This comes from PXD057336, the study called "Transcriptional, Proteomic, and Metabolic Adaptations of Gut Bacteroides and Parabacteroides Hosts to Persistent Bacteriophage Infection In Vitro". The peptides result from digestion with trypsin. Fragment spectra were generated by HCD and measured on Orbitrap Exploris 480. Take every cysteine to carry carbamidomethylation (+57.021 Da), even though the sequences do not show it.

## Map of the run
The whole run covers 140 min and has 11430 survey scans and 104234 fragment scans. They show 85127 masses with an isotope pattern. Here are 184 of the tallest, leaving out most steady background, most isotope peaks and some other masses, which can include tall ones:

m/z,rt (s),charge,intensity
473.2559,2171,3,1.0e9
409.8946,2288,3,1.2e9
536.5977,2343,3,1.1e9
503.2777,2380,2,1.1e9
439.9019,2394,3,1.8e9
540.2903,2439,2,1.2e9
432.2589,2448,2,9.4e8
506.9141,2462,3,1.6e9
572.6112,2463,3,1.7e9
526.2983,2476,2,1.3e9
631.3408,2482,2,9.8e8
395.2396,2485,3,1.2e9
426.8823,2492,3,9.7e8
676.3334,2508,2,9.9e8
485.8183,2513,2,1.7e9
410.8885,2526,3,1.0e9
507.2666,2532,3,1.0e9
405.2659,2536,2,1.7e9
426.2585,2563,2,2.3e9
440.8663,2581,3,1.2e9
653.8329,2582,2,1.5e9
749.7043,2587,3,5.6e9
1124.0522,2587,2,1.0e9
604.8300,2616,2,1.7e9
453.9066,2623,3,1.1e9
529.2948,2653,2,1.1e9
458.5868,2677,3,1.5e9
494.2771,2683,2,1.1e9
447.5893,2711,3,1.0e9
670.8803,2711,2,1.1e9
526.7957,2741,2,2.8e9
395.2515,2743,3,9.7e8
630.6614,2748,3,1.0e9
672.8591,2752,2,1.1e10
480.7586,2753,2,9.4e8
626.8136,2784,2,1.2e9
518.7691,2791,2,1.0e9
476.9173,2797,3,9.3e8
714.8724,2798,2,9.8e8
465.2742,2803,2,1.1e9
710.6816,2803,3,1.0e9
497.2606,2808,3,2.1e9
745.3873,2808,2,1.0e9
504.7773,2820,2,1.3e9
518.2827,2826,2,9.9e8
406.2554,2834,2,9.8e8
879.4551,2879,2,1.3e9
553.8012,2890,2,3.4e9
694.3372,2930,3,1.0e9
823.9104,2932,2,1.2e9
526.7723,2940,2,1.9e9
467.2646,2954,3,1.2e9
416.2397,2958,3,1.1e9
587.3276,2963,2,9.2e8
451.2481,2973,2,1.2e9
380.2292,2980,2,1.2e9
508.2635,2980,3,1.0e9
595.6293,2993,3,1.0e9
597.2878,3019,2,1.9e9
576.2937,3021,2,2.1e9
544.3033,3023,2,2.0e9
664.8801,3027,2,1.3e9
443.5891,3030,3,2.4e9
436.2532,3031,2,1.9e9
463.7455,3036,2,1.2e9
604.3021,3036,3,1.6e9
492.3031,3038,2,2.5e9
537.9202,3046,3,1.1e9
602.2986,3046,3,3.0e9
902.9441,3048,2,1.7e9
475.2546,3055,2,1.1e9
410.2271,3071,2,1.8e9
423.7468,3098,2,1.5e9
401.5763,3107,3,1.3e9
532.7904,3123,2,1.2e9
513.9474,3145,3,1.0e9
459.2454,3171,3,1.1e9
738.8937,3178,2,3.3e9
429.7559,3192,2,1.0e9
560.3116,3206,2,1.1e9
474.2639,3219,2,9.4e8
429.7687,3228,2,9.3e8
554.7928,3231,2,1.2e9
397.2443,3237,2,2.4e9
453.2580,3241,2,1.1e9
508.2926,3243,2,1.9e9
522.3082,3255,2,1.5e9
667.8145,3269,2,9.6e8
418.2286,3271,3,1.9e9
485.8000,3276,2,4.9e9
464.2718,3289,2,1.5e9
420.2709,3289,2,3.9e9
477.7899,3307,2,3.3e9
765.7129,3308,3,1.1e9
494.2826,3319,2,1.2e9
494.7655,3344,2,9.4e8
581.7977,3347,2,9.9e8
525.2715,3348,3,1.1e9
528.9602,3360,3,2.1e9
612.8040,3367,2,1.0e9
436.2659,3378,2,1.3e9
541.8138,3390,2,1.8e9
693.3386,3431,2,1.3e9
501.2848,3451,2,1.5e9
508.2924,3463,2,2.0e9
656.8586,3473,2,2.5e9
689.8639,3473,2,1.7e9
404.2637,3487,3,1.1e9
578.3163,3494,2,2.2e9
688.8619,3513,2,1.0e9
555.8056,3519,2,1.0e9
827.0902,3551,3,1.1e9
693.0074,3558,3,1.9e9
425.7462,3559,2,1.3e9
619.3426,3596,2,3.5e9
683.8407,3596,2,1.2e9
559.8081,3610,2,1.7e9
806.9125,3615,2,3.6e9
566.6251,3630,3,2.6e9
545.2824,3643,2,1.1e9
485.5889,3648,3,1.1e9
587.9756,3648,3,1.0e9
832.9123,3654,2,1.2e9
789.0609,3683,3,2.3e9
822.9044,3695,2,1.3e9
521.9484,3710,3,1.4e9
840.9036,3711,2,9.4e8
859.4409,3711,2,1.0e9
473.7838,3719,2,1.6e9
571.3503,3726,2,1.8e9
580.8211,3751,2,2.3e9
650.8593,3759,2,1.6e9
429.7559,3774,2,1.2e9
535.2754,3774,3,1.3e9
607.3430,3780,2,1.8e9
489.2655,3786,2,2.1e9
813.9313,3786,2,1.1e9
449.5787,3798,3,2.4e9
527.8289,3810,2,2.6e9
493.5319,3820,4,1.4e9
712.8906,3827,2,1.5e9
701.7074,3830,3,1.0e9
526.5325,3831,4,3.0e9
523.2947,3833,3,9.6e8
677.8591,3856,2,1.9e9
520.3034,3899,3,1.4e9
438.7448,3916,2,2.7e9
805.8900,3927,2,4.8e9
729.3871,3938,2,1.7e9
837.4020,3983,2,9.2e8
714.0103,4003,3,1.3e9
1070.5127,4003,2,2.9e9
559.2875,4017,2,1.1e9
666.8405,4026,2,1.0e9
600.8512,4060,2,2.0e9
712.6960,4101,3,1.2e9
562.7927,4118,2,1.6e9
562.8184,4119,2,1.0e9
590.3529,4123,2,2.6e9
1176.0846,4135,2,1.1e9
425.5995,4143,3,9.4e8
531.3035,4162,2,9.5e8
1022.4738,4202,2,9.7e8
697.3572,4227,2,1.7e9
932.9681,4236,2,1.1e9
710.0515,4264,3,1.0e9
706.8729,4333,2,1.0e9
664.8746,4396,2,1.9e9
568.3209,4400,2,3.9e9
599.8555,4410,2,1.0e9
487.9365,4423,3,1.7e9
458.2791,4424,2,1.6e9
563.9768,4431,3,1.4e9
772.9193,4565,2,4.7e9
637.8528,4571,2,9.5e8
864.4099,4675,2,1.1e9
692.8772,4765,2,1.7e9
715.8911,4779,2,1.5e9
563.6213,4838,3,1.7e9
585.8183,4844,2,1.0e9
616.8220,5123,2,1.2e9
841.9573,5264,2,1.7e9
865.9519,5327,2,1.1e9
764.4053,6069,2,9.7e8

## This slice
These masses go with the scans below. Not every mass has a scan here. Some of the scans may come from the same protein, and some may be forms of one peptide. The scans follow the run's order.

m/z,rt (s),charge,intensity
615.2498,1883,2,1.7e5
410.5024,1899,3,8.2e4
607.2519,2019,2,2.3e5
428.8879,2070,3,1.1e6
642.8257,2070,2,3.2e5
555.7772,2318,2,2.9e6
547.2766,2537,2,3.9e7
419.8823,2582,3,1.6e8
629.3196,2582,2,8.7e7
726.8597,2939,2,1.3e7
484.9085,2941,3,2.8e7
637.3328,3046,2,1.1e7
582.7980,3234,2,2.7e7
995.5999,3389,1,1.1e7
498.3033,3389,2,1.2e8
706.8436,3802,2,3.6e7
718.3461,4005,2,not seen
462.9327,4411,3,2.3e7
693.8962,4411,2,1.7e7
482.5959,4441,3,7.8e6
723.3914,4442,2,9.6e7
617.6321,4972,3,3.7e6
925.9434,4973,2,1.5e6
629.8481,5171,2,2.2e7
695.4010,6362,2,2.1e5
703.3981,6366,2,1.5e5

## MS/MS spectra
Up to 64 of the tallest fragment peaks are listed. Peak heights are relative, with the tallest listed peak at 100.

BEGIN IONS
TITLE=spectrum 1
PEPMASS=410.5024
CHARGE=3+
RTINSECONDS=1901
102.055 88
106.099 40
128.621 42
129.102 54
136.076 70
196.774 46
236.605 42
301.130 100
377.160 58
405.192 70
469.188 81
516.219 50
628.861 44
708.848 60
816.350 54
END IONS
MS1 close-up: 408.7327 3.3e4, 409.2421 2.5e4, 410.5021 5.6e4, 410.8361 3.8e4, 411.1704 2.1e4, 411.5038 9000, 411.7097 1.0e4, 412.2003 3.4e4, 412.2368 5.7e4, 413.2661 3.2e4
Proposed sequence: YHTETEM[+15.9949]M[+15.9949]R (confidence 0.90)
Source protein: Glycine dehydrogenase (decarboxylating) (gcvP, A0A6N2SGA2, Bacteroides intestinalis)
Fragment assignments: immonium E (102.06), immonium Y (136.08), b2 (301.13), y3-CH4SO (405.19), y3 (469.19)

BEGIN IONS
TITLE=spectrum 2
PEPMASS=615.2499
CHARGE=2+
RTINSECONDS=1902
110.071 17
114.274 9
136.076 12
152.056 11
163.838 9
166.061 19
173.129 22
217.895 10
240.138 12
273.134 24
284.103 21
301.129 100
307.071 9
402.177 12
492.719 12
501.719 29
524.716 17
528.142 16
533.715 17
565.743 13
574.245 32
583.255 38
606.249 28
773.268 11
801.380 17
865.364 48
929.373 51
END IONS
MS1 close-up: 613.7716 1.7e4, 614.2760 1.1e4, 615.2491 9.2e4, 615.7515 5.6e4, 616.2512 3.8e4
Proposed sequence: YHTETEM[+15.9949]M[+15.9949]R (confidence 0.90)
Source protein: Glycine dehydrogenase (decarboxylating) (gcvP, A0A6N2SGA2, Bacteroides intestinalis)
Fragment assignments: immonium H (110.07), immonium Y (136.08), a2 (273.13), b2 (301.13), b3 (402.18), y8-CH4SO++ (501.72), y8-H2O++ (524.72), y8++ (533.72), precursor-CH4SO++ (583.26), precursor-H2O++ (606.25), y7 (929.37)

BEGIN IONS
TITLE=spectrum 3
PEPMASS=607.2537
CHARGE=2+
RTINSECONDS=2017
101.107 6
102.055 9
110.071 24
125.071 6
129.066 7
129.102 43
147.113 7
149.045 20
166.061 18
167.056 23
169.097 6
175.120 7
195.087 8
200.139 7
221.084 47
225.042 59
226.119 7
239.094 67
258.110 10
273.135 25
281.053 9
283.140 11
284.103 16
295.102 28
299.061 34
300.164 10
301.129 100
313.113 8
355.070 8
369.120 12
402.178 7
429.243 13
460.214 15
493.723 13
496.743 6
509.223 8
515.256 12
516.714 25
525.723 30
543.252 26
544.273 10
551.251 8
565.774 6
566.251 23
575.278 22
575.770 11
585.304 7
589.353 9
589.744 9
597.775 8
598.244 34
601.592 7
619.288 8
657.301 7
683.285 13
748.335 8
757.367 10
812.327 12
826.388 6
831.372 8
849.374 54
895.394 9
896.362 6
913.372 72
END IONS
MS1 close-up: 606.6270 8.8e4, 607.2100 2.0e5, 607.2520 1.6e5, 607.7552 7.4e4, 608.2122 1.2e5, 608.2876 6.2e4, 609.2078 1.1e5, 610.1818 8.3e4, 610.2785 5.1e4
Relative to scan 2, the neutral mass is about 15.99 Da lighter. Recurring here: that scan's b2 and b3. Moved by the same mass, divided by the ion's charge: scan 2's y7 to 913.37, y8++ to 525.72.
Proposed sequence: YHTETEM[+15.9949]MR (confidence 0.50); else YHTETEMM[+15.9949]R (confidence 0.45)
Source protein: Glycine dehydrogenase (decarboxylating) (gcvP, A0A6N2SGA2, Bacteroides intestinalis)
Fragment assignments under the best match: immonium E (102.06), immonium H (110.07), y1 (175.12), a2 (273.14), b2 (301.13), b3 (402.18), y8-CH4SO++ (493.72), y8-H2O++ (516.71), y8++ (525.72), precursor-H2O++ (598.24), y5-CH4SO (619.29), y5 (683.29), y6 (812.33), y7-CH4SO (849.37), y7-NH3 (896.36), y7 (913.37)

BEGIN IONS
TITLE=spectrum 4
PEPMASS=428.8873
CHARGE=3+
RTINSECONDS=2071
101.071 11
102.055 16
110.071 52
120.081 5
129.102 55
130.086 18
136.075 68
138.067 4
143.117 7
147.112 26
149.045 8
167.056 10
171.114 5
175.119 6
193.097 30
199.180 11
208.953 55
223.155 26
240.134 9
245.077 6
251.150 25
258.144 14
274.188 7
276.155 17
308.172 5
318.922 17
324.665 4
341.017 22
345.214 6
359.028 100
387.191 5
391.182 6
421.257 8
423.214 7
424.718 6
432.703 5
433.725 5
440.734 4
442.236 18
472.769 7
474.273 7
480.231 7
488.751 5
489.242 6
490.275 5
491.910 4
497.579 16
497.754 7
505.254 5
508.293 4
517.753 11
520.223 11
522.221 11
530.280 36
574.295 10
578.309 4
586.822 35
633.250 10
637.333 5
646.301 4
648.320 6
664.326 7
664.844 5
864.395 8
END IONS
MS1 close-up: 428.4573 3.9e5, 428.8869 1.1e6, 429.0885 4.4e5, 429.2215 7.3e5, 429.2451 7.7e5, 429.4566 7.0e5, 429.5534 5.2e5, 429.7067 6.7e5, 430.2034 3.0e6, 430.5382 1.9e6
Proposed sequence: HIGISEKDEEK (confidence 0.99)
Source protein: Glycine dehydrogenase (decarboxylating) (gcvP, A0A6N2SGA2, Bacteroides intestinalis)
Fragment assignments: immonium E (102.06), immonium H (110.07), y1-H2O (129.10), y1-NH3 (130.09), y1 (147.11), a2 (223.16), b2 (251.15), y2-H2O (258.14), y2 (276.16), b3 (308.17), y5++ (324.67), y3-H2O (387.19), b4 (421.26), precursor-NH3+++ (423.21), y7++ (432.70), b8++ (440.73), y8-H2O++ (480.23), y8++ (489.24), b5-H2O (490.28), b9++ (505.25), b5 (508.29), y9++ (517.75), y4 (520.22), y10++ (574.30), b6 (637.33), y5 (648.32), y7 (864.40)

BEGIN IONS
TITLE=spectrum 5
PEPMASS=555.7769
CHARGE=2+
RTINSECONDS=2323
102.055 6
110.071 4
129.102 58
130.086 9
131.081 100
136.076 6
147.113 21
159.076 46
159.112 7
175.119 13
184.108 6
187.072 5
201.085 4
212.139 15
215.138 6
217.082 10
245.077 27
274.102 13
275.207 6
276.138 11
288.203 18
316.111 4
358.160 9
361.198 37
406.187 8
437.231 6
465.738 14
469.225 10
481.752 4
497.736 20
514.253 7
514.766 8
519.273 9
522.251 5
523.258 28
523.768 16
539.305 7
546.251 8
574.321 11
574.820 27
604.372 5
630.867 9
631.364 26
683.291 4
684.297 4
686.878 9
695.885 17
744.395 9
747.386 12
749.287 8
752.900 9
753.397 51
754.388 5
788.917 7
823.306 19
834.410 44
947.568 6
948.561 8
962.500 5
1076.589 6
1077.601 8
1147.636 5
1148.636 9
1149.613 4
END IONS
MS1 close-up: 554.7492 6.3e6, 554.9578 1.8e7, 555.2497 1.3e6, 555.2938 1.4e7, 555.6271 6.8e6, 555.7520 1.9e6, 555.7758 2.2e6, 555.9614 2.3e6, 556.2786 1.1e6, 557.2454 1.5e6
Proposed sequence: M[+15.9949]KSDLLACR with an M+1 precursor (confidence 0.90)
Source protein: Glycine dehydrogenase (decarboxylating) (gcvP, A0A6N2SGA2, Bacteroides intestinalis)
Fragment assignments: y1 (175.12), b2-CH4SO (212.14), b2 (276.14), y3 (406.19), y8++ (481.75), y4 (519.27), y6 (747.39), y7 (834.41), y8 (962.50)

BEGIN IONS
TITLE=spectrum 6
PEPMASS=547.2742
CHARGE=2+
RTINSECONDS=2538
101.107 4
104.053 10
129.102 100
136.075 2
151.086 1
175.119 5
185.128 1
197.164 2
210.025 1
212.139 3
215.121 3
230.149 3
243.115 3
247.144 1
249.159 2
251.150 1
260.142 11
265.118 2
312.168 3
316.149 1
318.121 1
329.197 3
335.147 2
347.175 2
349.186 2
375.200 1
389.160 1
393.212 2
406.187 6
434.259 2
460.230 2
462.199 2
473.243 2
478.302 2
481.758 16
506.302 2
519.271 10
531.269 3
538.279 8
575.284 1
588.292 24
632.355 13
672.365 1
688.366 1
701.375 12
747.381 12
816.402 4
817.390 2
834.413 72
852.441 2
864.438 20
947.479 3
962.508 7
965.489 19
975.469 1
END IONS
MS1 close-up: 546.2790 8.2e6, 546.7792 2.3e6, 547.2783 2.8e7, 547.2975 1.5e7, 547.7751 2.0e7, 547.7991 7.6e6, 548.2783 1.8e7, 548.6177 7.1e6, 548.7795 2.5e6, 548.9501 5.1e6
Proposed sequence: MKSDLLACR (confidence 0.90)
Source protein: Glycine dehydrogenase (decarboxylating) (gcvP, A0A6N2SGA2, Bacteroides intestinalis)
Fragment assignments: immonium K (101.11), immonium M (104.05), y1 (175.12), internal-LA (185.13), b2-NH3 (243.12), b2 (260.14), internal-SDL (316.15), y2-NH3 (318.12), y2 (335.15), b3 (347.18), y3-NH3 (389.16), y3 (406.19), b4 (462.20), y8-NH3++ (473.24), y8++ (481.76), y4 (519.27), b5 (575.28), y5 (632.36), b6 (688.37), y6 (747.38), y7-H2O (816.40), y7-NH3 (817.39), y7 (834.41), y8 (962.51)
Looks chimeric with: KTYIGAMPGR/2 at m/z 547.30, with b2 (230.15), b3 (393.21), y4 (460.23), y5 (531.27), y6 (588.29), y7 (701.38), y8 (864.44), y9 (965.49)

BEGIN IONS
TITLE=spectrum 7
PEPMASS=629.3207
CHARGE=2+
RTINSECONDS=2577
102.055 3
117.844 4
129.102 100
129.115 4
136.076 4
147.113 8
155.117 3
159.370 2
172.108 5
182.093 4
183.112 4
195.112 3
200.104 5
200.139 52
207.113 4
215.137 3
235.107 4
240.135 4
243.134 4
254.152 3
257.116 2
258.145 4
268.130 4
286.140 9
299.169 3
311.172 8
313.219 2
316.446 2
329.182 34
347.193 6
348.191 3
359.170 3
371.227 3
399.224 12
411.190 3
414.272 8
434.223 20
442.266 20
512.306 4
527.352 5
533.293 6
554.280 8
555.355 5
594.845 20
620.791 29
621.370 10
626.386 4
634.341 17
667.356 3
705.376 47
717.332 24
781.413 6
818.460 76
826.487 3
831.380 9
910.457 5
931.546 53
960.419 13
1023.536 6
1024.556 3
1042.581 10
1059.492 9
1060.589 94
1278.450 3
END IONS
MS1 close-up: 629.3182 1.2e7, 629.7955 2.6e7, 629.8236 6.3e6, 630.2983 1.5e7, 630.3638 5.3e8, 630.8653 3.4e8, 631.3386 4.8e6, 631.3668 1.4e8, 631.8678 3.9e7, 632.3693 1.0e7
Proposed sequence: AYLENIGQGHR (confidence 0.90)
Source protein: Glycine dehydrogenase (decarboxylating) (gcvP, A0A6N2SGA2, Bacteroides intestinalis)
Fragment assignments: immonium E (102.06), immonium R (129.12), immonium Y (136.08), a2 (207.11), b2 (235.11), b3 (348.19), y5 (554.28), y6 (667.36), y7 (781.41), y8 (910.46), y9 (1023.54)
Looks chimeric with: QAVENPADGAMR/2 at m/z 629.80, with b2 (200.10), b3 (299.17), y7 (717.33), y8 (831.38), y9 (960.42), y10 (1059.49)

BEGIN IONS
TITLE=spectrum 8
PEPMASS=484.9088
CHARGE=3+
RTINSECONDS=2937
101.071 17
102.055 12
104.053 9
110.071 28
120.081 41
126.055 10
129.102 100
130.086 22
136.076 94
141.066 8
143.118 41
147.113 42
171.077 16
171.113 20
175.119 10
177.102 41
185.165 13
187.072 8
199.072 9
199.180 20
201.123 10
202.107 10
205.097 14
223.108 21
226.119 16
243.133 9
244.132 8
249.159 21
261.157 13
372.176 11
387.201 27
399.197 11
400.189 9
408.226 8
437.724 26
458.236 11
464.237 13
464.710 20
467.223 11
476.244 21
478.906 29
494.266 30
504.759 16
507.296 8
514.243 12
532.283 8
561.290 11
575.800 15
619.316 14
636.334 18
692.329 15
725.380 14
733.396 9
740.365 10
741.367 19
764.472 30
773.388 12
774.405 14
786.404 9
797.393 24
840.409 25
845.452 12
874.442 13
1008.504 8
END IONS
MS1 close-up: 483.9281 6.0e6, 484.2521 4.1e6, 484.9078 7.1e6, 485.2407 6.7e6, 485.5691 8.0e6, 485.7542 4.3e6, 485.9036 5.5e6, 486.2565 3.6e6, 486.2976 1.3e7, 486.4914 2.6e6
Proposed sequence: QSSYLTHEVFNK (confidence 0.99)
Source protein: Glycine dehydrogenase (decarboxylating) (gcvP, A0A6N2SGA2, Bacteroides intestinalis)
Fragment assignments: a1 (101.07), immonium E (102.06), immonium H (110.07), immonium F (120.08), y1-H2O (129.10), y1-NH3 (130.09), immonium Y (136.08), y1 (147.11), b2-NH3 (199.07), y2-NH3 (244.13), y2 (261.16), y6++ (387.20), b7-H2O++ (400.19), y3 (408.23), y7++ (437.72), b8-H2O++ (464.71), internal-THEV (467.22), precursor-H2O+++ (478.91), y8++ (494.27), y4 (507.30), b9-H2O++ (514.24), y9++ (575.80), y10++ (619.32), y5 (636.33), y6 (773.39), y7 (874.44)

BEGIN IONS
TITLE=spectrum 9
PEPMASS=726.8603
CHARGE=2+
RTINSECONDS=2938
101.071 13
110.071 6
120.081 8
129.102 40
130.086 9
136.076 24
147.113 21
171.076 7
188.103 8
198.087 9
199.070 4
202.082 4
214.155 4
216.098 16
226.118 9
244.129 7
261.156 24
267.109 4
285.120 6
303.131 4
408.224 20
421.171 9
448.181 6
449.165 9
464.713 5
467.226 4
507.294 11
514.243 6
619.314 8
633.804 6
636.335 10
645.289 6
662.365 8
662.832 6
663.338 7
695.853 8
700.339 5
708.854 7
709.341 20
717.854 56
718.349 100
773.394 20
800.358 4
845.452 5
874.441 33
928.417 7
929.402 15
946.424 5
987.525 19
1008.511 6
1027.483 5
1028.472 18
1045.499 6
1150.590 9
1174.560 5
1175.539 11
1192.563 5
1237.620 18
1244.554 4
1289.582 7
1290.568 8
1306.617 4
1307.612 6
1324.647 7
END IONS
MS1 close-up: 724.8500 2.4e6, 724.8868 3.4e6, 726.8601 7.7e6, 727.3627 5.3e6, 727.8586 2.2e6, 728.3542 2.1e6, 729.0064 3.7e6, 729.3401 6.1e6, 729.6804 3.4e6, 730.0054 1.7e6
Same neutral mass as scan 8, at another charge and at about the same time. The peaks in common include that scan's y1, y2, y3, y4, y5, y6, y7 and y10++.
Proposed sequence: QSSYLTHEVFNK (confidence 0.99)
Source protein: Glycine dehydrogenase (decarboxylating) (gcvP, A0A6N2SGA2, Bacteroides intestinalis)
Fragment assignments: a1 (101.07), immonium H (110.07), immonium F (120.08), y1-H2O (129.10), y1-NH3 (130.09), immonium Y (136.08), y1 (147.11), a2 (188.10), b2-H2O (198.09), b2-NH3 (199.07), b2 (216.10), y2-NH3 (244.13), y2 (261.16), internal-HE (267.11), b3-H2O (285.12), b3 (303.13), y3 (408.22), b4-H2O (448.18), b4-NH3 (449.17), b8-H2O++ (464.71), internal-THEV (467.23), y4 (507.29), b9-H2O++ (514.24), y10++ (619.31), y5 (636.34), b11-NH3++ (645.29), y11++ (662.83), y11++ 13C (663.34), precursor-H2O++ (717.85), precursor-NH3++ (718.35), y6 (773.39), b7-NH3 (800.36), y7 (874.44), b8-H2O (928.42), b8-NH3 (929.40), b8 (946.42), y8 (987.53), b9-H2O (1027.48), b9-NH3 (1028.47), b9 (1045.50), y9 (1150.59), b10-H2O (1174.56), b10-NH3 (1175.54), b10 (1192.56), y10 (1237.62), b11-NH3 (1289.58), b11 (1306.62), b11 13C (1307.61), y11 (1324.65)

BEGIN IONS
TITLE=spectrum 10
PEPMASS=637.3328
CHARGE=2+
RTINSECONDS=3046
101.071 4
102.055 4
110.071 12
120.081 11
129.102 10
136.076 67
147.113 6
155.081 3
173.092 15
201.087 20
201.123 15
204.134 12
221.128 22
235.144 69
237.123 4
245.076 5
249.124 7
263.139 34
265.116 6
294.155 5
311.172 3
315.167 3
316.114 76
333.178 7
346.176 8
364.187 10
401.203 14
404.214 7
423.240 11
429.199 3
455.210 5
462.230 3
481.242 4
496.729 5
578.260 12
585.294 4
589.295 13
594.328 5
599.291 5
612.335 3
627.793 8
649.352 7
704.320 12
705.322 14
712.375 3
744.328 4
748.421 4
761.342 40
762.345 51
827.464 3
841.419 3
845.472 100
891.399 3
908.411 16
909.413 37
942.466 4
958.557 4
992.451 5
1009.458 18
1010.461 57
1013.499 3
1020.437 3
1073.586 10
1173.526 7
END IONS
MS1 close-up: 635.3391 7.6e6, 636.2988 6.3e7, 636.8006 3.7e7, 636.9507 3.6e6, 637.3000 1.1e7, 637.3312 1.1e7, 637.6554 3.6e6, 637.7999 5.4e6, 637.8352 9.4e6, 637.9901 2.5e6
Proposed sequence: AEDIPVNSTISK (confidence 0.99)
Source protein: Glycine dehydrogenase (decarboxylating) (gcvP, A0A6N2SGA2, Bacteroides intestinalis)
Fragment assignments: immonium E (102.06), y1-H2O (129.10), y1 (147.11), a2 (173.09), b2 (201.09), internal-PVN (311.17), b3 (316.11), a4 (401.20), y8++ (423.24), b4 (429.20), internal-PVNSTI (612.34), y6 (649.35), y7 (748.42), y8-H2O (827.46), y8 (845.47), y9 (958.56), y10 (1073.59)

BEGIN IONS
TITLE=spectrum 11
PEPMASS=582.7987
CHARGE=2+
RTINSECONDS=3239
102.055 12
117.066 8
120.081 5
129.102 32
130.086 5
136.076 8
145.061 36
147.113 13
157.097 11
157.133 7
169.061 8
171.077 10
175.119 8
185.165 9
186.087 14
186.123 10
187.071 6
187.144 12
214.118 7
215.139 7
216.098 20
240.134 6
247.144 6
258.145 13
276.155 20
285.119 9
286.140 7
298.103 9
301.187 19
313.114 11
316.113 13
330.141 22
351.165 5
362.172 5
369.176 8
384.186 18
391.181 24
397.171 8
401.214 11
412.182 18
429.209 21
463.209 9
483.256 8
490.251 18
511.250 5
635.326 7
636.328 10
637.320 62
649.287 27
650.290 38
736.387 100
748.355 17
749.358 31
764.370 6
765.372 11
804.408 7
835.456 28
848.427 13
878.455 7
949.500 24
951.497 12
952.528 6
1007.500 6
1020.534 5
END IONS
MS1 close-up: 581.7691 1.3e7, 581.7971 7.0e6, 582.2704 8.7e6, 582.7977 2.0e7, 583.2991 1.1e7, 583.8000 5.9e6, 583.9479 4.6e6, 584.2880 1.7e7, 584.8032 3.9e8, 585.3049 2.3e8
Proposed sequence: SGANVVFVDEK (confidence 0.99)
Source protein: Glycine dehydrogenase (decarboxylating) (gcvP, A0A6N2SGA2, Bacteroides intestinalis)
Fragment assignments: immonium E (102.06), a2 (117.07), immonium F (120.08), y1-H2O (129.10), y1-NH3 (130.09), b2 (145.06), y1 (147.11), internal-AN (186.09), internal-NV-CO (186.12), internal-NV (214.12), b3 (216.10), internal-VF (247.14), y2-H2O (258.15), y2 (276.16), b4-NH3 (313.11), b4 (330.14), internal-FVD (362.17), y3 (391.18), a5 (401.21), b5-NH3 (412.18), b5 (429.21), y4 (490.25), b6-NH3 (511.25), y5 (637.32), y6 (736.39), y7 (835.46), y8 (949.50), y9 (1020.53)
Looks chimeric with: EGEVVWQCR/2 at m/z 581.77, with y1 (175.12), b2 (187.07), b3 (316.11), y3 (463.21), y4 (649.29), y5 (748.36)

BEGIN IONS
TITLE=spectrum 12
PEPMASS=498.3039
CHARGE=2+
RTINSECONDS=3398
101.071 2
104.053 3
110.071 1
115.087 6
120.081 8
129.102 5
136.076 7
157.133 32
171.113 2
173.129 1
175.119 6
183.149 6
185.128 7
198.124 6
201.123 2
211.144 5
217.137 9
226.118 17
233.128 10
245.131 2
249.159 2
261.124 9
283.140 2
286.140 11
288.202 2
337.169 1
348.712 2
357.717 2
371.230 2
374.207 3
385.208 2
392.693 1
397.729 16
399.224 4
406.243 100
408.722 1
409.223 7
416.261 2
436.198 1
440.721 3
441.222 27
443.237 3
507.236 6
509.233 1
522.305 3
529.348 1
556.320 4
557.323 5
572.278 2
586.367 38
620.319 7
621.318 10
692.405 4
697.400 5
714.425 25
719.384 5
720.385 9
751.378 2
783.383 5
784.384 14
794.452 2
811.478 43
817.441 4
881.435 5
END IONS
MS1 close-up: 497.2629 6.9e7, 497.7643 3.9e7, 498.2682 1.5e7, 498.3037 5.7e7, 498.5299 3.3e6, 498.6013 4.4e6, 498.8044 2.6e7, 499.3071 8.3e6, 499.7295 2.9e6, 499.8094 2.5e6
Proposed sequence: AIPQGIQIR (confidence 0.99)
Source protein: Glycine dehydrogenase (decarboxylating) (gcvP, A0A6N2SGA2, Bacteroides intestinalis)
Fragment assignments: immonium Q (101.07), a2 (157.13), internal-GI (171.11), y1 (175.12), b2 (185.13), internal-PQ-CO (198.12), internal-PQ (226.12), internal-PQG (283.14), y2 (288.20), y6++ (357.72), y7-NH3++ (397.73), y7++ (406.24), y3 (416.26), y4 (529.35), y5 (586.37), y6-NH3 (697.40), y6 (714.43), y7-NH3 (794.45), y7 (811.48)
Looks chimeric with: LPYLANM[+15.9949]R/2 at m/z 497.26, with b2 (211.14), b3 (374.21), y3 (436.20), y4 (507.24), y5 (620.32), y6 (783.38)

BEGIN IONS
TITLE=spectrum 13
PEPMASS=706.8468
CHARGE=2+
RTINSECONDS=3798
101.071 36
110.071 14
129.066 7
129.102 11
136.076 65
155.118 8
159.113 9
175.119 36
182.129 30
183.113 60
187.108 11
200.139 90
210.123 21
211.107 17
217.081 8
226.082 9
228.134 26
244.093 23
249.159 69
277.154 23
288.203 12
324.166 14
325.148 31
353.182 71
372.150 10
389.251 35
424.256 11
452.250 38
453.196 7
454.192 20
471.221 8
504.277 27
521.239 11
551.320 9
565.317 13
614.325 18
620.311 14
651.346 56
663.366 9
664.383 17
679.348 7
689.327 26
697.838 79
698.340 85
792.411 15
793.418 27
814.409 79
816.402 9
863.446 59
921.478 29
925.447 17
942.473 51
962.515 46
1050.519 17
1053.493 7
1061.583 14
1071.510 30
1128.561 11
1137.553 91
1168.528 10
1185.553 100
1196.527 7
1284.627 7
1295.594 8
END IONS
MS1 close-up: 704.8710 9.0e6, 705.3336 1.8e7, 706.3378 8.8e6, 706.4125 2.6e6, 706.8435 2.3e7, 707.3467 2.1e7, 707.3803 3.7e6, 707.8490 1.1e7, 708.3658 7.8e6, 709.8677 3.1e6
Proposed sequence: QVNEQYFDTLR (confidence 0.99)
Source protein: Glycine dehydrogenase (decarboxylating) (gcvP, A0A6N2SGA2, Bacteroides intestinalis)
Fragment assignments: a1 (101.07), immonium Y (136.08), y1 (175.12), a2 (200.14), b2-H2O (210.12), b2-NH3 (211.11), internal-DT (217.08), internal-NE-H2O (226.08), b2 (228.13), internal-NE (244.09), y2 (288.20), b3-H2O (324.17), b3-NH3 (325.15), internal-NEQ (372.15), y3 (389.25), b4-NH3 (454.19), b4 (471.22), y4 (504.28), y5 (651.35), precursor-H2O++ (697.84), precursor-H2O++ 13C (698.34), y6 (814.41), y7-NH3 (925.45), y7 (942.47), y8-H2O (1053.49), y8 (1071.51), y9-NH3 (1168.53), y9 (1185.55), y10 (1284.63)
Looks chimeric with: YLSEQEVNYLR/2 at m/z 707.35, with b2 (277.15), y6 (793.42), y7 (921.48), y8 (1050.52), y9 (1137.55)

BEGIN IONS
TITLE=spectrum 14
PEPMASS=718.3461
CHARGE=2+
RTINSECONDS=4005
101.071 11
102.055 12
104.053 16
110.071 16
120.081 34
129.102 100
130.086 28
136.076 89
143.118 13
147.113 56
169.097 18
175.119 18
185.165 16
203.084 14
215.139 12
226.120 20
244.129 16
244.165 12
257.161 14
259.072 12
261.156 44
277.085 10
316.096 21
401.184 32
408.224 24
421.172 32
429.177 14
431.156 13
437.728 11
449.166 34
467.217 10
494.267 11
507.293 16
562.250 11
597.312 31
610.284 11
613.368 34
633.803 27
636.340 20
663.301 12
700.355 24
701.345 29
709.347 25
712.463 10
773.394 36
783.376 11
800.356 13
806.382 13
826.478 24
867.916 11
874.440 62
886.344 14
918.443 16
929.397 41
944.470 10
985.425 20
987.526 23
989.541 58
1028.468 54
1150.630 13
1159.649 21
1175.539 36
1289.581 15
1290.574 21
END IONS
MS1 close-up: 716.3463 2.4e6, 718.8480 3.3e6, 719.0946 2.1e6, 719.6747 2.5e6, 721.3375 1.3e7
Against scan 8, the neutral mass is about 17.03 Da lighter. Recurring here: scan 8's y2, y3, y4, y5, y6, y7, y7++ and y8++.
Proposed sequence: [-17.0265]-QSSYLTHEVFNK (confidence 0.99)
Source protein: Glycine dehydrogenase (decarboxylating) (gcvP, A0A6N2SGA2, Bacteroides intestinalis)
Fragment assignments: immonium Q (101.07), immonium E (102.06), immonium H (110.07), immonium F (120.08), y1-H2O (129.10), y1-NH3 (130.09), immonium Y (136.08), y1 (147.11), internal-LT (215.14), y2-NH3 (244.13), y2 (261.16), y3 (408.22), a4 (421.17), b4-H2O (431.16), y7++ (437.73), b4 (449.17), y8++ (494.27), y4 (507.29), b5 (562.25), y5 (636.34), b6 (663.30), precursor-H2O++ (709.35), y6 (773.39), b7 (800.36), y7 (874.44), b8 (929.40), y8 (987.53), b9 (1028.47), b10 (1175.54), b11 (1289.58), b11 13C (1290.57)
Looks chimeric with: EM[+15.9949]GIYNVGGPGVVK/2 at m/z 718.37, with b2 (277.09), y7 (613.37), y9 (826.48), y10 (989.54), y12 (1159.65)

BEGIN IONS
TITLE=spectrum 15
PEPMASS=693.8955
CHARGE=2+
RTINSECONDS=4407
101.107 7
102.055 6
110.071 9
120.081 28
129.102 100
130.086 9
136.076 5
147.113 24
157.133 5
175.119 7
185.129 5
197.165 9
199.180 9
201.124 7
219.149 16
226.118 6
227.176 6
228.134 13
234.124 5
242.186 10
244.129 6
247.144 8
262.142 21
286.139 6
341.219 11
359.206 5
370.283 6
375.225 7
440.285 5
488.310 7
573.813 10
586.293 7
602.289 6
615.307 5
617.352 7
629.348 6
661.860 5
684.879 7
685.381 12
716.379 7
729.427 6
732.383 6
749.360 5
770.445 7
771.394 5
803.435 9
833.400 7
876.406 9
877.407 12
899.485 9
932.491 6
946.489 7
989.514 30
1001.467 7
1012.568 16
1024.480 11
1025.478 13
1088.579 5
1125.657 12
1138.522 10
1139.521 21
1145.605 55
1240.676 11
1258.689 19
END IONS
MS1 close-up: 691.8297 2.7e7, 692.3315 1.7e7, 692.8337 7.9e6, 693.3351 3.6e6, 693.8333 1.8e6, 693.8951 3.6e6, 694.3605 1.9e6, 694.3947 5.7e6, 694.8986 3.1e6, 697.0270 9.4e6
Proposed sequence: KIGVGSLDELIDK (confidence 0.99)
Source protein: Glycine dehydrogenase (decarboxylating) (gcvP, A0A6N2SGA2, Bacteroides intestinalis)
Fragment assignments: a1 (101.11), immonium E (102.06), y1-H2O (129.10), y1-NH3 (130.09), y1 (147.11), b2 (242.19), y2-H2O (244.13), y2 (262.14), y3 (375.23), y4 (488.31), y5 (617.35), precursor-NH3++ (685.38), y6 (732.38), b8 (770.45), b9 (899.49), y8 (932.49), y9 (989.51), b10 (1012.57), y10 (1088.58), b11 (1125.66), y11 (1145.61), b12 (1240.68), y12 (1258.69)
Looks chimeric with: ILNVLGSDNKLAE/2 at m/z 693.39, with b2 (227.18), b3 (341.22), b4 (440.29), y8 (833.40), y9 (946.49)

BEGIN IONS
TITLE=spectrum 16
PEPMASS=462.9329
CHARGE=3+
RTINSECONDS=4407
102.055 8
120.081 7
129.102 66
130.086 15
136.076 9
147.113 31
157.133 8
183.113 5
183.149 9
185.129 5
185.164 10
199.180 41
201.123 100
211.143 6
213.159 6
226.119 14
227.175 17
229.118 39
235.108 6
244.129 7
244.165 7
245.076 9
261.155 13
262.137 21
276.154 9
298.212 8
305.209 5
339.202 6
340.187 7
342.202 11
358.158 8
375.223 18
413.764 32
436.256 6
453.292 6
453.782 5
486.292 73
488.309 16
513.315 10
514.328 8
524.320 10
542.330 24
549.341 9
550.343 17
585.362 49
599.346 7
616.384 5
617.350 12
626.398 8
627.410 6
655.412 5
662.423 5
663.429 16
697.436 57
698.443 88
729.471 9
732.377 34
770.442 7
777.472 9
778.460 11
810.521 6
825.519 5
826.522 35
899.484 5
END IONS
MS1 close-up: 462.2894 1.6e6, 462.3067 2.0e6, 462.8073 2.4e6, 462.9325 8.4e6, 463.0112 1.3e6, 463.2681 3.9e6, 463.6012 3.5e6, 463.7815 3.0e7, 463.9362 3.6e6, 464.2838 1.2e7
Same neutral mass as scan 15, at another charge and at about the same time. The peaks in common include that scan's b8, b9, y1, y2, y3, y4, y5 and y6.
Proposed sequence: KIGVGSLDELIDK (confidence 0.99)
Source protein: Glycine dehydrogenase (decarboxylating) (gcvP, A0A6N2SGA2, Bacteroides intestinalis)
Fragment assignments: immonium E (102.06), y1-H2O (129.10), y1-NH3 (130.09), y1 (147.11), y2-H2O (244.13), y2 (262.14), y3 (375.22), y4 (488.31), b6-H2O (524.32), b6 (542.33), y5-H2O (599.35), y5 (617.35), b7 (655.41), y6 (732.38), b8 (770.44), b9 (899.48)
Looks chimeric with: IIAILQPR/2 at m/z 462.31, with b2 (227.18), b3 (298.21), y4 (513.32), y5 (626.40), y6 (697.44), y7 (810.52)

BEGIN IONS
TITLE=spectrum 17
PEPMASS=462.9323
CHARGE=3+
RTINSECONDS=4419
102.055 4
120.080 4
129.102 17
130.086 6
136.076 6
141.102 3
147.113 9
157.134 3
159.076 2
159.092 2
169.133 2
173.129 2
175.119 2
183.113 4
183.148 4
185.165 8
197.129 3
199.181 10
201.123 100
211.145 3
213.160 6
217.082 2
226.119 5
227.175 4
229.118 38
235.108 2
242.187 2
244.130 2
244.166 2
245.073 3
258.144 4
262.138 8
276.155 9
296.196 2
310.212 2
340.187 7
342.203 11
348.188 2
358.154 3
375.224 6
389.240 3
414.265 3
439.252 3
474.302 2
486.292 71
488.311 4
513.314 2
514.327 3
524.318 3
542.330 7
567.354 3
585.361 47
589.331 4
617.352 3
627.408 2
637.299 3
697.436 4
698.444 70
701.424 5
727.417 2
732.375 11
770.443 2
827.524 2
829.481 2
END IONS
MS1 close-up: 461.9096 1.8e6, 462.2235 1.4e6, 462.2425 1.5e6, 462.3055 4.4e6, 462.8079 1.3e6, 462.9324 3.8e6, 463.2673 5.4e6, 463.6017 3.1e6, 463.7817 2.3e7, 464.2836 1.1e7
Same neutral mass as scan 15, in a different charge state and at about the same time. Shared peaks include scan 15's b2, b8, y1, y2, y3, y4, y5 and y6.
Proposed sequence: KIGVGSLDELIDK (confidence 0.90)
Source protein: Glycine dehydrogenase (decarboxylating) (gcvP, A0A6N2SGA2, Bacteroides intestinalis)
Fragment assignments: immonium E (102.06), y1-H2O (129.10), y1-NH3 (130.09), b3-H2O++ (141.10), y1 (147.11), b2 (242.19), y2-H2O (244.13), y2 (262.14), y3 (375.22), y4 (488.31), b6-H2O (524.32), b6 (542.33), y5 (617.35), y6 (732.38), b8 (770.44)

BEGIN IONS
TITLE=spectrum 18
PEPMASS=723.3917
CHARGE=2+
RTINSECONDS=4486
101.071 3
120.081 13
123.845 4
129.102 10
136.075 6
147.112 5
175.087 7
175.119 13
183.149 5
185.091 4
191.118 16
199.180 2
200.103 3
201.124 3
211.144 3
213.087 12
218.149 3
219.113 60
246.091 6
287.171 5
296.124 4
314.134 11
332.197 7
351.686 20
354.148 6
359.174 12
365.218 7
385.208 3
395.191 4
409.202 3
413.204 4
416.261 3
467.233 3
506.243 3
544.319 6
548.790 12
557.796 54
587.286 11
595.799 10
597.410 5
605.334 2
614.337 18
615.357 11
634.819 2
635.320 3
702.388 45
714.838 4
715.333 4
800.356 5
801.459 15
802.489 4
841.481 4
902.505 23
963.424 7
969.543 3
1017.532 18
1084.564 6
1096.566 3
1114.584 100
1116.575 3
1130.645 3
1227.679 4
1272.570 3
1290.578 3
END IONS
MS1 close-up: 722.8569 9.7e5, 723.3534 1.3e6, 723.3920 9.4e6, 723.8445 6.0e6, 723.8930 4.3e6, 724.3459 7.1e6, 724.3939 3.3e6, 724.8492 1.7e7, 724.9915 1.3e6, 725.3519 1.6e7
Proposed sequence: FALPDTVSAQQIR (confidence 0.99)
Source protein: Glycine dehydrogenase (decarboxylating) (gcvP, A0A6N2SGA2, Bacteroides intestinalis)
Fragment assignments: immonium Q (101.07), immonium F (120.08), y1 (175.12), internal-LP-CO (183.15), internal-PD-CO (185.09), a2 (191.12), internal-AQ (200.10), internal-TV (201.12), internal-LP (211.14), internal-PD (213.09), b2 (219.11), internal-PDT-H2O (296.12), internal-PDT (314.13), b3 (332.20), internal-PDTV (413.20), y3 (416.26), y4 (544.32), y10-H2O++ (548.79), y10++ (557.80), y11-H2O++ (605.33), y11++ (614.34), y5 (615.36), y6 (702.39), y7 (801.46), y8 (902.51), y9 (1017.53), y10-H2O (1096.57), y10 (1114.58), y11 (1227.68)

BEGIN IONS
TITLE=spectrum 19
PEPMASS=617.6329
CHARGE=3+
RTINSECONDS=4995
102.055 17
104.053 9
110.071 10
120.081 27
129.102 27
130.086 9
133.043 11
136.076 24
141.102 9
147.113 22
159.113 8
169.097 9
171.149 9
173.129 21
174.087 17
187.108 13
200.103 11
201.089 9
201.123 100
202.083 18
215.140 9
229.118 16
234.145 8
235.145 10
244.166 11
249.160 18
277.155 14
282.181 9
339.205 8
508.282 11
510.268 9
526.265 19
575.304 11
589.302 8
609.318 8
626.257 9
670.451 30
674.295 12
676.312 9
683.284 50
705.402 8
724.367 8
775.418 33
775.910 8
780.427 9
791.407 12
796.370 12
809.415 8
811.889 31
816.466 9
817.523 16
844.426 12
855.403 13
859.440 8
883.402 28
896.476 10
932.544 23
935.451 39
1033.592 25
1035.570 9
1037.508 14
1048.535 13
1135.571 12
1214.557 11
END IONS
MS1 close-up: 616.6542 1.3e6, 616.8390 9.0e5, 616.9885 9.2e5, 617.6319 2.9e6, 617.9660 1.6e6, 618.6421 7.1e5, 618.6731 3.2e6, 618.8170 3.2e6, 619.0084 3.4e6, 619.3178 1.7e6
Proposed sequence: DISLAHSMISLGSCTMK (confidence 0.99)
Source protein: Glycine dehydrogenase (decarboxylating) (gcvP, A0A6N2SGA2, Bacteroides intestinalis)
Fragment assignments: immonium M (104.05), immonium H (110.07), y1-H2O (129.10), y1-NH3 (130.09), immonium C(cam) (133.04), y1 (147.11), a2 (201.12), b2 (229.12), y5 (626.26), y12++ (676.31), y6 (683.28), b7 (724.37), y7 (796.37), y15++ (811.89), b8 (855.40), y8 (883.40), b10-H2O (1037.51), y11 (1214.56)
Looks chimeric with: VSICSIIEDAK/2 at m/z 617.82, with b2 (187.11), y5 (575.30), y7 (775.42), y8 (935.45), y9 (1048.54), y10 (1135.57)

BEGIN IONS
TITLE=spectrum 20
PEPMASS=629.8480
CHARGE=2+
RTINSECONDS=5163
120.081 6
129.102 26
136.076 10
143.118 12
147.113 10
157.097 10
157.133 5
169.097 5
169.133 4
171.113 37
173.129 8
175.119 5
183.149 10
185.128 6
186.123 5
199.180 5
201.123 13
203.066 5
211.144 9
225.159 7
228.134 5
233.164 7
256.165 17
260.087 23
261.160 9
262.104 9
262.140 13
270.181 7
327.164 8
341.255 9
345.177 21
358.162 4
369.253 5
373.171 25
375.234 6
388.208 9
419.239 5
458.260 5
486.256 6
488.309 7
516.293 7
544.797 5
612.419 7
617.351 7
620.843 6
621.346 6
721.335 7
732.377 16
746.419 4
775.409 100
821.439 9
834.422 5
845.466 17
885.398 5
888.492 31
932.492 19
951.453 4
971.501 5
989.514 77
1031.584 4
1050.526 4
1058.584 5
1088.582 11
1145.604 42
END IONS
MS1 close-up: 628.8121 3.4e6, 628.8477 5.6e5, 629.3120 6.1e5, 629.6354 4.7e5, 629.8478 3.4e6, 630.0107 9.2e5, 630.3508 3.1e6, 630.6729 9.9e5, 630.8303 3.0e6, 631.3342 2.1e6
Compared with scan 17, the neutral mass is about 128.09 Da lighter. The peaks in common include that scan's y1, y2, y4, y5 and y6.
Proposed sequence: IGVGSLDELIDK (confidence 0.99)
Source protein: Glycine dehydrogenase (decarboxylating) (gcvP, A0A6N2SGA2, Bacteroides intestinalis)
Fragment assignments: y1-H2O (129.10), a2 (143.12), y1 (147.11), b2 (171.11), y2 (262.14), b3 (270.18), internal-LDE (358.16), y9-H2O++ (486.26), y4 (488.31), y10++ (544.80), y5 (617.35), precursor-H2O++ (620.84), precursor-H2O++ 13C (621.35), y6 (732.38), y7 (845.47), y8 (932.49), y9-H2O (971.50), y9 (989.51), y10 (1088.58), y11 (1145.60)
Looks chimeric with: SDGIIPLNEFR/2 at m/z 630.83, with y1 (175.12), b2 (203.07), b3 (260.09), b4 (373.17), y6 (775.41), y7 (888.49)

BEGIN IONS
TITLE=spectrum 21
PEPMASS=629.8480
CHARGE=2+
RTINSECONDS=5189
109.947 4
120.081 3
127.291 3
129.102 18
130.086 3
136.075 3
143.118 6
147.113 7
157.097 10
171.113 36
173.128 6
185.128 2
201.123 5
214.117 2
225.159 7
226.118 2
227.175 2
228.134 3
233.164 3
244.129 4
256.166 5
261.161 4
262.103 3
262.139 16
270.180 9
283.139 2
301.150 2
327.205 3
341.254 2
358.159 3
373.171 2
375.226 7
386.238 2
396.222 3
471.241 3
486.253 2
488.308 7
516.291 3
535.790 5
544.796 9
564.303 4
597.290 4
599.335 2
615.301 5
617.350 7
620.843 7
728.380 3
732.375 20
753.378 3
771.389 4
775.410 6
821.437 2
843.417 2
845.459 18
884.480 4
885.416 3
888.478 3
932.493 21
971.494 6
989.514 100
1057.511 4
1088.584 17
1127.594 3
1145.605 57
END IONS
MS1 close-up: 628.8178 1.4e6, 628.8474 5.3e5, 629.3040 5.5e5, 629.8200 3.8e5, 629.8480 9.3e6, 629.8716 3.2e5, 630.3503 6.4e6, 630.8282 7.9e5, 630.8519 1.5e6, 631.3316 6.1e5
Same precursor as scan 20 and at about the same time. Recurring here: that scan's y5, y6, y7, y8, y9, y10, y10++ and y11.
Proposed sequence: IGVGSLDELIDK (confidence 0.99)
Source protein: Glycine dehydrogenase (decarboxylating) (gcvP, A0A6N2SGA2, Bacteroides intestinalis)
Fragment assignments: y1-H2O (129.10), y1-NH3 (130.09), a2 (143.12), y1 (147.11), internal-GV (157.10), b2 (171.11), internal-SL-CO (173.13), internal-SL (201.12), internal-GVG (214.12), internal-LI (227.18), y2-H2O (244.13), y2 (262.14), b3 (270.18), internal-GVGS (301.15), b4 (327.21), internal-LDE (358.16), internal-GSLD (373.17), y3 (375.23), b5-H2O (396.22), internal-LDEL (471.24), y9-H2O++ (486.25), y4 (488.31), y10-H2O++ (535.79), y10++ (544.80), y11-H2O++ (564.30), y5-H2O (599.34), y5 (617.35), precursor-H2O++ (620.84), y6 (732.38), b8-H2O (753.38), b8 (771.39), y7 (845.46), b9 (884.48), y8 (932.49), y9 (989.51), y10 (1088.58), y11-H2O (1127.59), y11 (1145.61)

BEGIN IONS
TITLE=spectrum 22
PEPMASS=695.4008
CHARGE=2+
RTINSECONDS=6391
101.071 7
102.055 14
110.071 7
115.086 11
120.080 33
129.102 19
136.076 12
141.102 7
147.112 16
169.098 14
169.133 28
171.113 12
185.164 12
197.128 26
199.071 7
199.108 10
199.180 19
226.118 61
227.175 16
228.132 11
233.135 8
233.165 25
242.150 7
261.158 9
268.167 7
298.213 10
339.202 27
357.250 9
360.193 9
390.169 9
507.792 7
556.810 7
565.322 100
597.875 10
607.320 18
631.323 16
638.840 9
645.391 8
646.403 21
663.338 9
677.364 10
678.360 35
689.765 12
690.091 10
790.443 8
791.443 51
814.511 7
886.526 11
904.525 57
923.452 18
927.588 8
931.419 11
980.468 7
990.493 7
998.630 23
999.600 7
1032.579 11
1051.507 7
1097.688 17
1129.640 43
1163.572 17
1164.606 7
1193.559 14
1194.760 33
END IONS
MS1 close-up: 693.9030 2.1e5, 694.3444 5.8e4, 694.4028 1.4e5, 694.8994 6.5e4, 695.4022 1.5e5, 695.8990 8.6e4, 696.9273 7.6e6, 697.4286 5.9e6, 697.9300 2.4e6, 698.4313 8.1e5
Proposed sequence: IFPQILAVMTTR (confidence 0.99)
Source protein: Glycine dehydrogenase (decarboxylating) (gcvP, A0A6N2SGA2, Bacteroides intestinalis)
Fragment assignments: immonium Q (101.07), immonium F (120.08), a2 (233.17), b2 (261.16), internal-ILA (298.21), internal-PQI (339.20), y9-H2O++ (507.79), y10-NH3++ (556.81), y10++ (565.32), y5 (607.32), y6 (678.36), y7 (791.44), y8-H2O (886.53), y8 (904.53), y9 (1032.58), y10 (1129.64)

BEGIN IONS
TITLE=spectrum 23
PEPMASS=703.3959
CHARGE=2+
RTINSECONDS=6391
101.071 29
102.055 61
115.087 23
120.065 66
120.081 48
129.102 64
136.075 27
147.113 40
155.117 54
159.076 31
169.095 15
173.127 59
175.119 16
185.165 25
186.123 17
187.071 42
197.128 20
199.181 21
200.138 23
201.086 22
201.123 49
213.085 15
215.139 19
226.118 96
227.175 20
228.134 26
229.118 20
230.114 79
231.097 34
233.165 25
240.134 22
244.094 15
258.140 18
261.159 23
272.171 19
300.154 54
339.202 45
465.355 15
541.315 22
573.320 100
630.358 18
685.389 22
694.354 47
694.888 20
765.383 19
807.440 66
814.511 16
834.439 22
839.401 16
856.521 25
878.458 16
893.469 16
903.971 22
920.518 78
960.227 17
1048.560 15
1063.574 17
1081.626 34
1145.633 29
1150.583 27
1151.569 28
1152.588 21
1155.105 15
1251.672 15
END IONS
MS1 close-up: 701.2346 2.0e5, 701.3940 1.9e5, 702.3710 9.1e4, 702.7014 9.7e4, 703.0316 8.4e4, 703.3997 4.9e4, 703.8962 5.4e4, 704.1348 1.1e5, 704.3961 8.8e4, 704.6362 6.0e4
Relative to scan 22, the neutral mass is about 15.99 Da heavier. Recurring here: scan 22's b2. Moved by the same mass, divided by the ion's charge: scan 22's y6 to 694.35, y7 to 807.44, y8 to 920.52, y10 to 1145.63, y10++ to 573.32.
Proposed sequence: IFPQILAVM[+15.9949]TTR (confidence 0.90)
Source protein: Glycine dehydrogenase (decarboxylating) (gcvP, A0A6N2SGA2, Bacteroides intestinalis)
Fragment assignments: immonium Q (101.07), immonium F (120.08), y1 (175.12), a2 (233.17), b2 (261.16), internal-PQI (339.20), y10++ (573.32), y6-CH4SO (630.36), y6 (694.35), precursor-NH3++ (694.89), y7 (807.44), y8-CH4SO (856.52), y8 (920.52), y10 (1145.63)

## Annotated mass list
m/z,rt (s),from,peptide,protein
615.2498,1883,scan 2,YHTETEM[+15.9949]M[+15.9949]R,gcvP
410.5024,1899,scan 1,YHTETEM[+15.9949]M[+15.9949]R,gcvP
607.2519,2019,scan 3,YHTETEM[+15.9949]MR (site uncertain),gcvP
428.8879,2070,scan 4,HIGISEKDEEK,gcvP
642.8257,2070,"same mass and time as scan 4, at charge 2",HIGISEKDEEK,gcvP
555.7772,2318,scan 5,M[+15.9949]KSDLLACR with an M+1 precursor,gcvP
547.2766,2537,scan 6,MKSDLLACR,gcvP
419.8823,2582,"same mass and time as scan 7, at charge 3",AYLENIGQGHR,gcvP
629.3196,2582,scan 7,AYLENIGQGHR,gcvP
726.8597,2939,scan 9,QSSYLTHEVFNK,gcvP
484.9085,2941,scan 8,QSSYLTHEVFNK,gcvP
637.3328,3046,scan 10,AEDIPVNSTISK,gcvP
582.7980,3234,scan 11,SGANVVFVDEK,gcvP
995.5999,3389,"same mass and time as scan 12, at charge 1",AIPQGIQIR,gcvP
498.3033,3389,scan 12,AIPQGIQIR,gcvP
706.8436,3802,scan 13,QVNEQYFDTLR,gcvP
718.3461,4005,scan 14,[-17.0265]-QSSYLTHEVFNK,gcvP
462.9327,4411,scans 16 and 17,KIGVGSLDELIDK,gcvP
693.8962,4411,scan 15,KIGVGSLDELIDK,gcvP
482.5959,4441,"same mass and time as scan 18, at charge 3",FALPDTVSAQQIR,gcvP
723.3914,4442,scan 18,FALPDTVSAQQIR,gcvP
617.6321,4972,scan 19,DISLAHSMISLGSCTMK,gcvP
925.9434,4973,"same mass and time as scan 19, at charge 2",DISLAHSMISLGSCTMK,gcvP
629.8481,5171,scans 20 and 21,IGVGSLDELIDK,gcvP
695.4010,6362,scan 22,IFPQILAVMTTR,gcvP
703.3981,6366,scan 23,IFPQILAVM[+15.9949]TTR,gcvP

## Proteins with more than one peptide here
- Scans 1, 2, 3, 4, 5, 6, 7, 8, 9, 10, 11, 12, 13, 14, 15, 16, 17, 18, 19, 20, 21, 22 and 23: 14 peptides of Glycine dehydrogenase (decarboxylating) (gcvP, A0A6N2SGA2, Bacteroides intestinalis). These scans cover residues 1-20, 24-36, 164-195, 378-401, 450-461, 466-486, 495-511 and 581-591 of its 949 residues.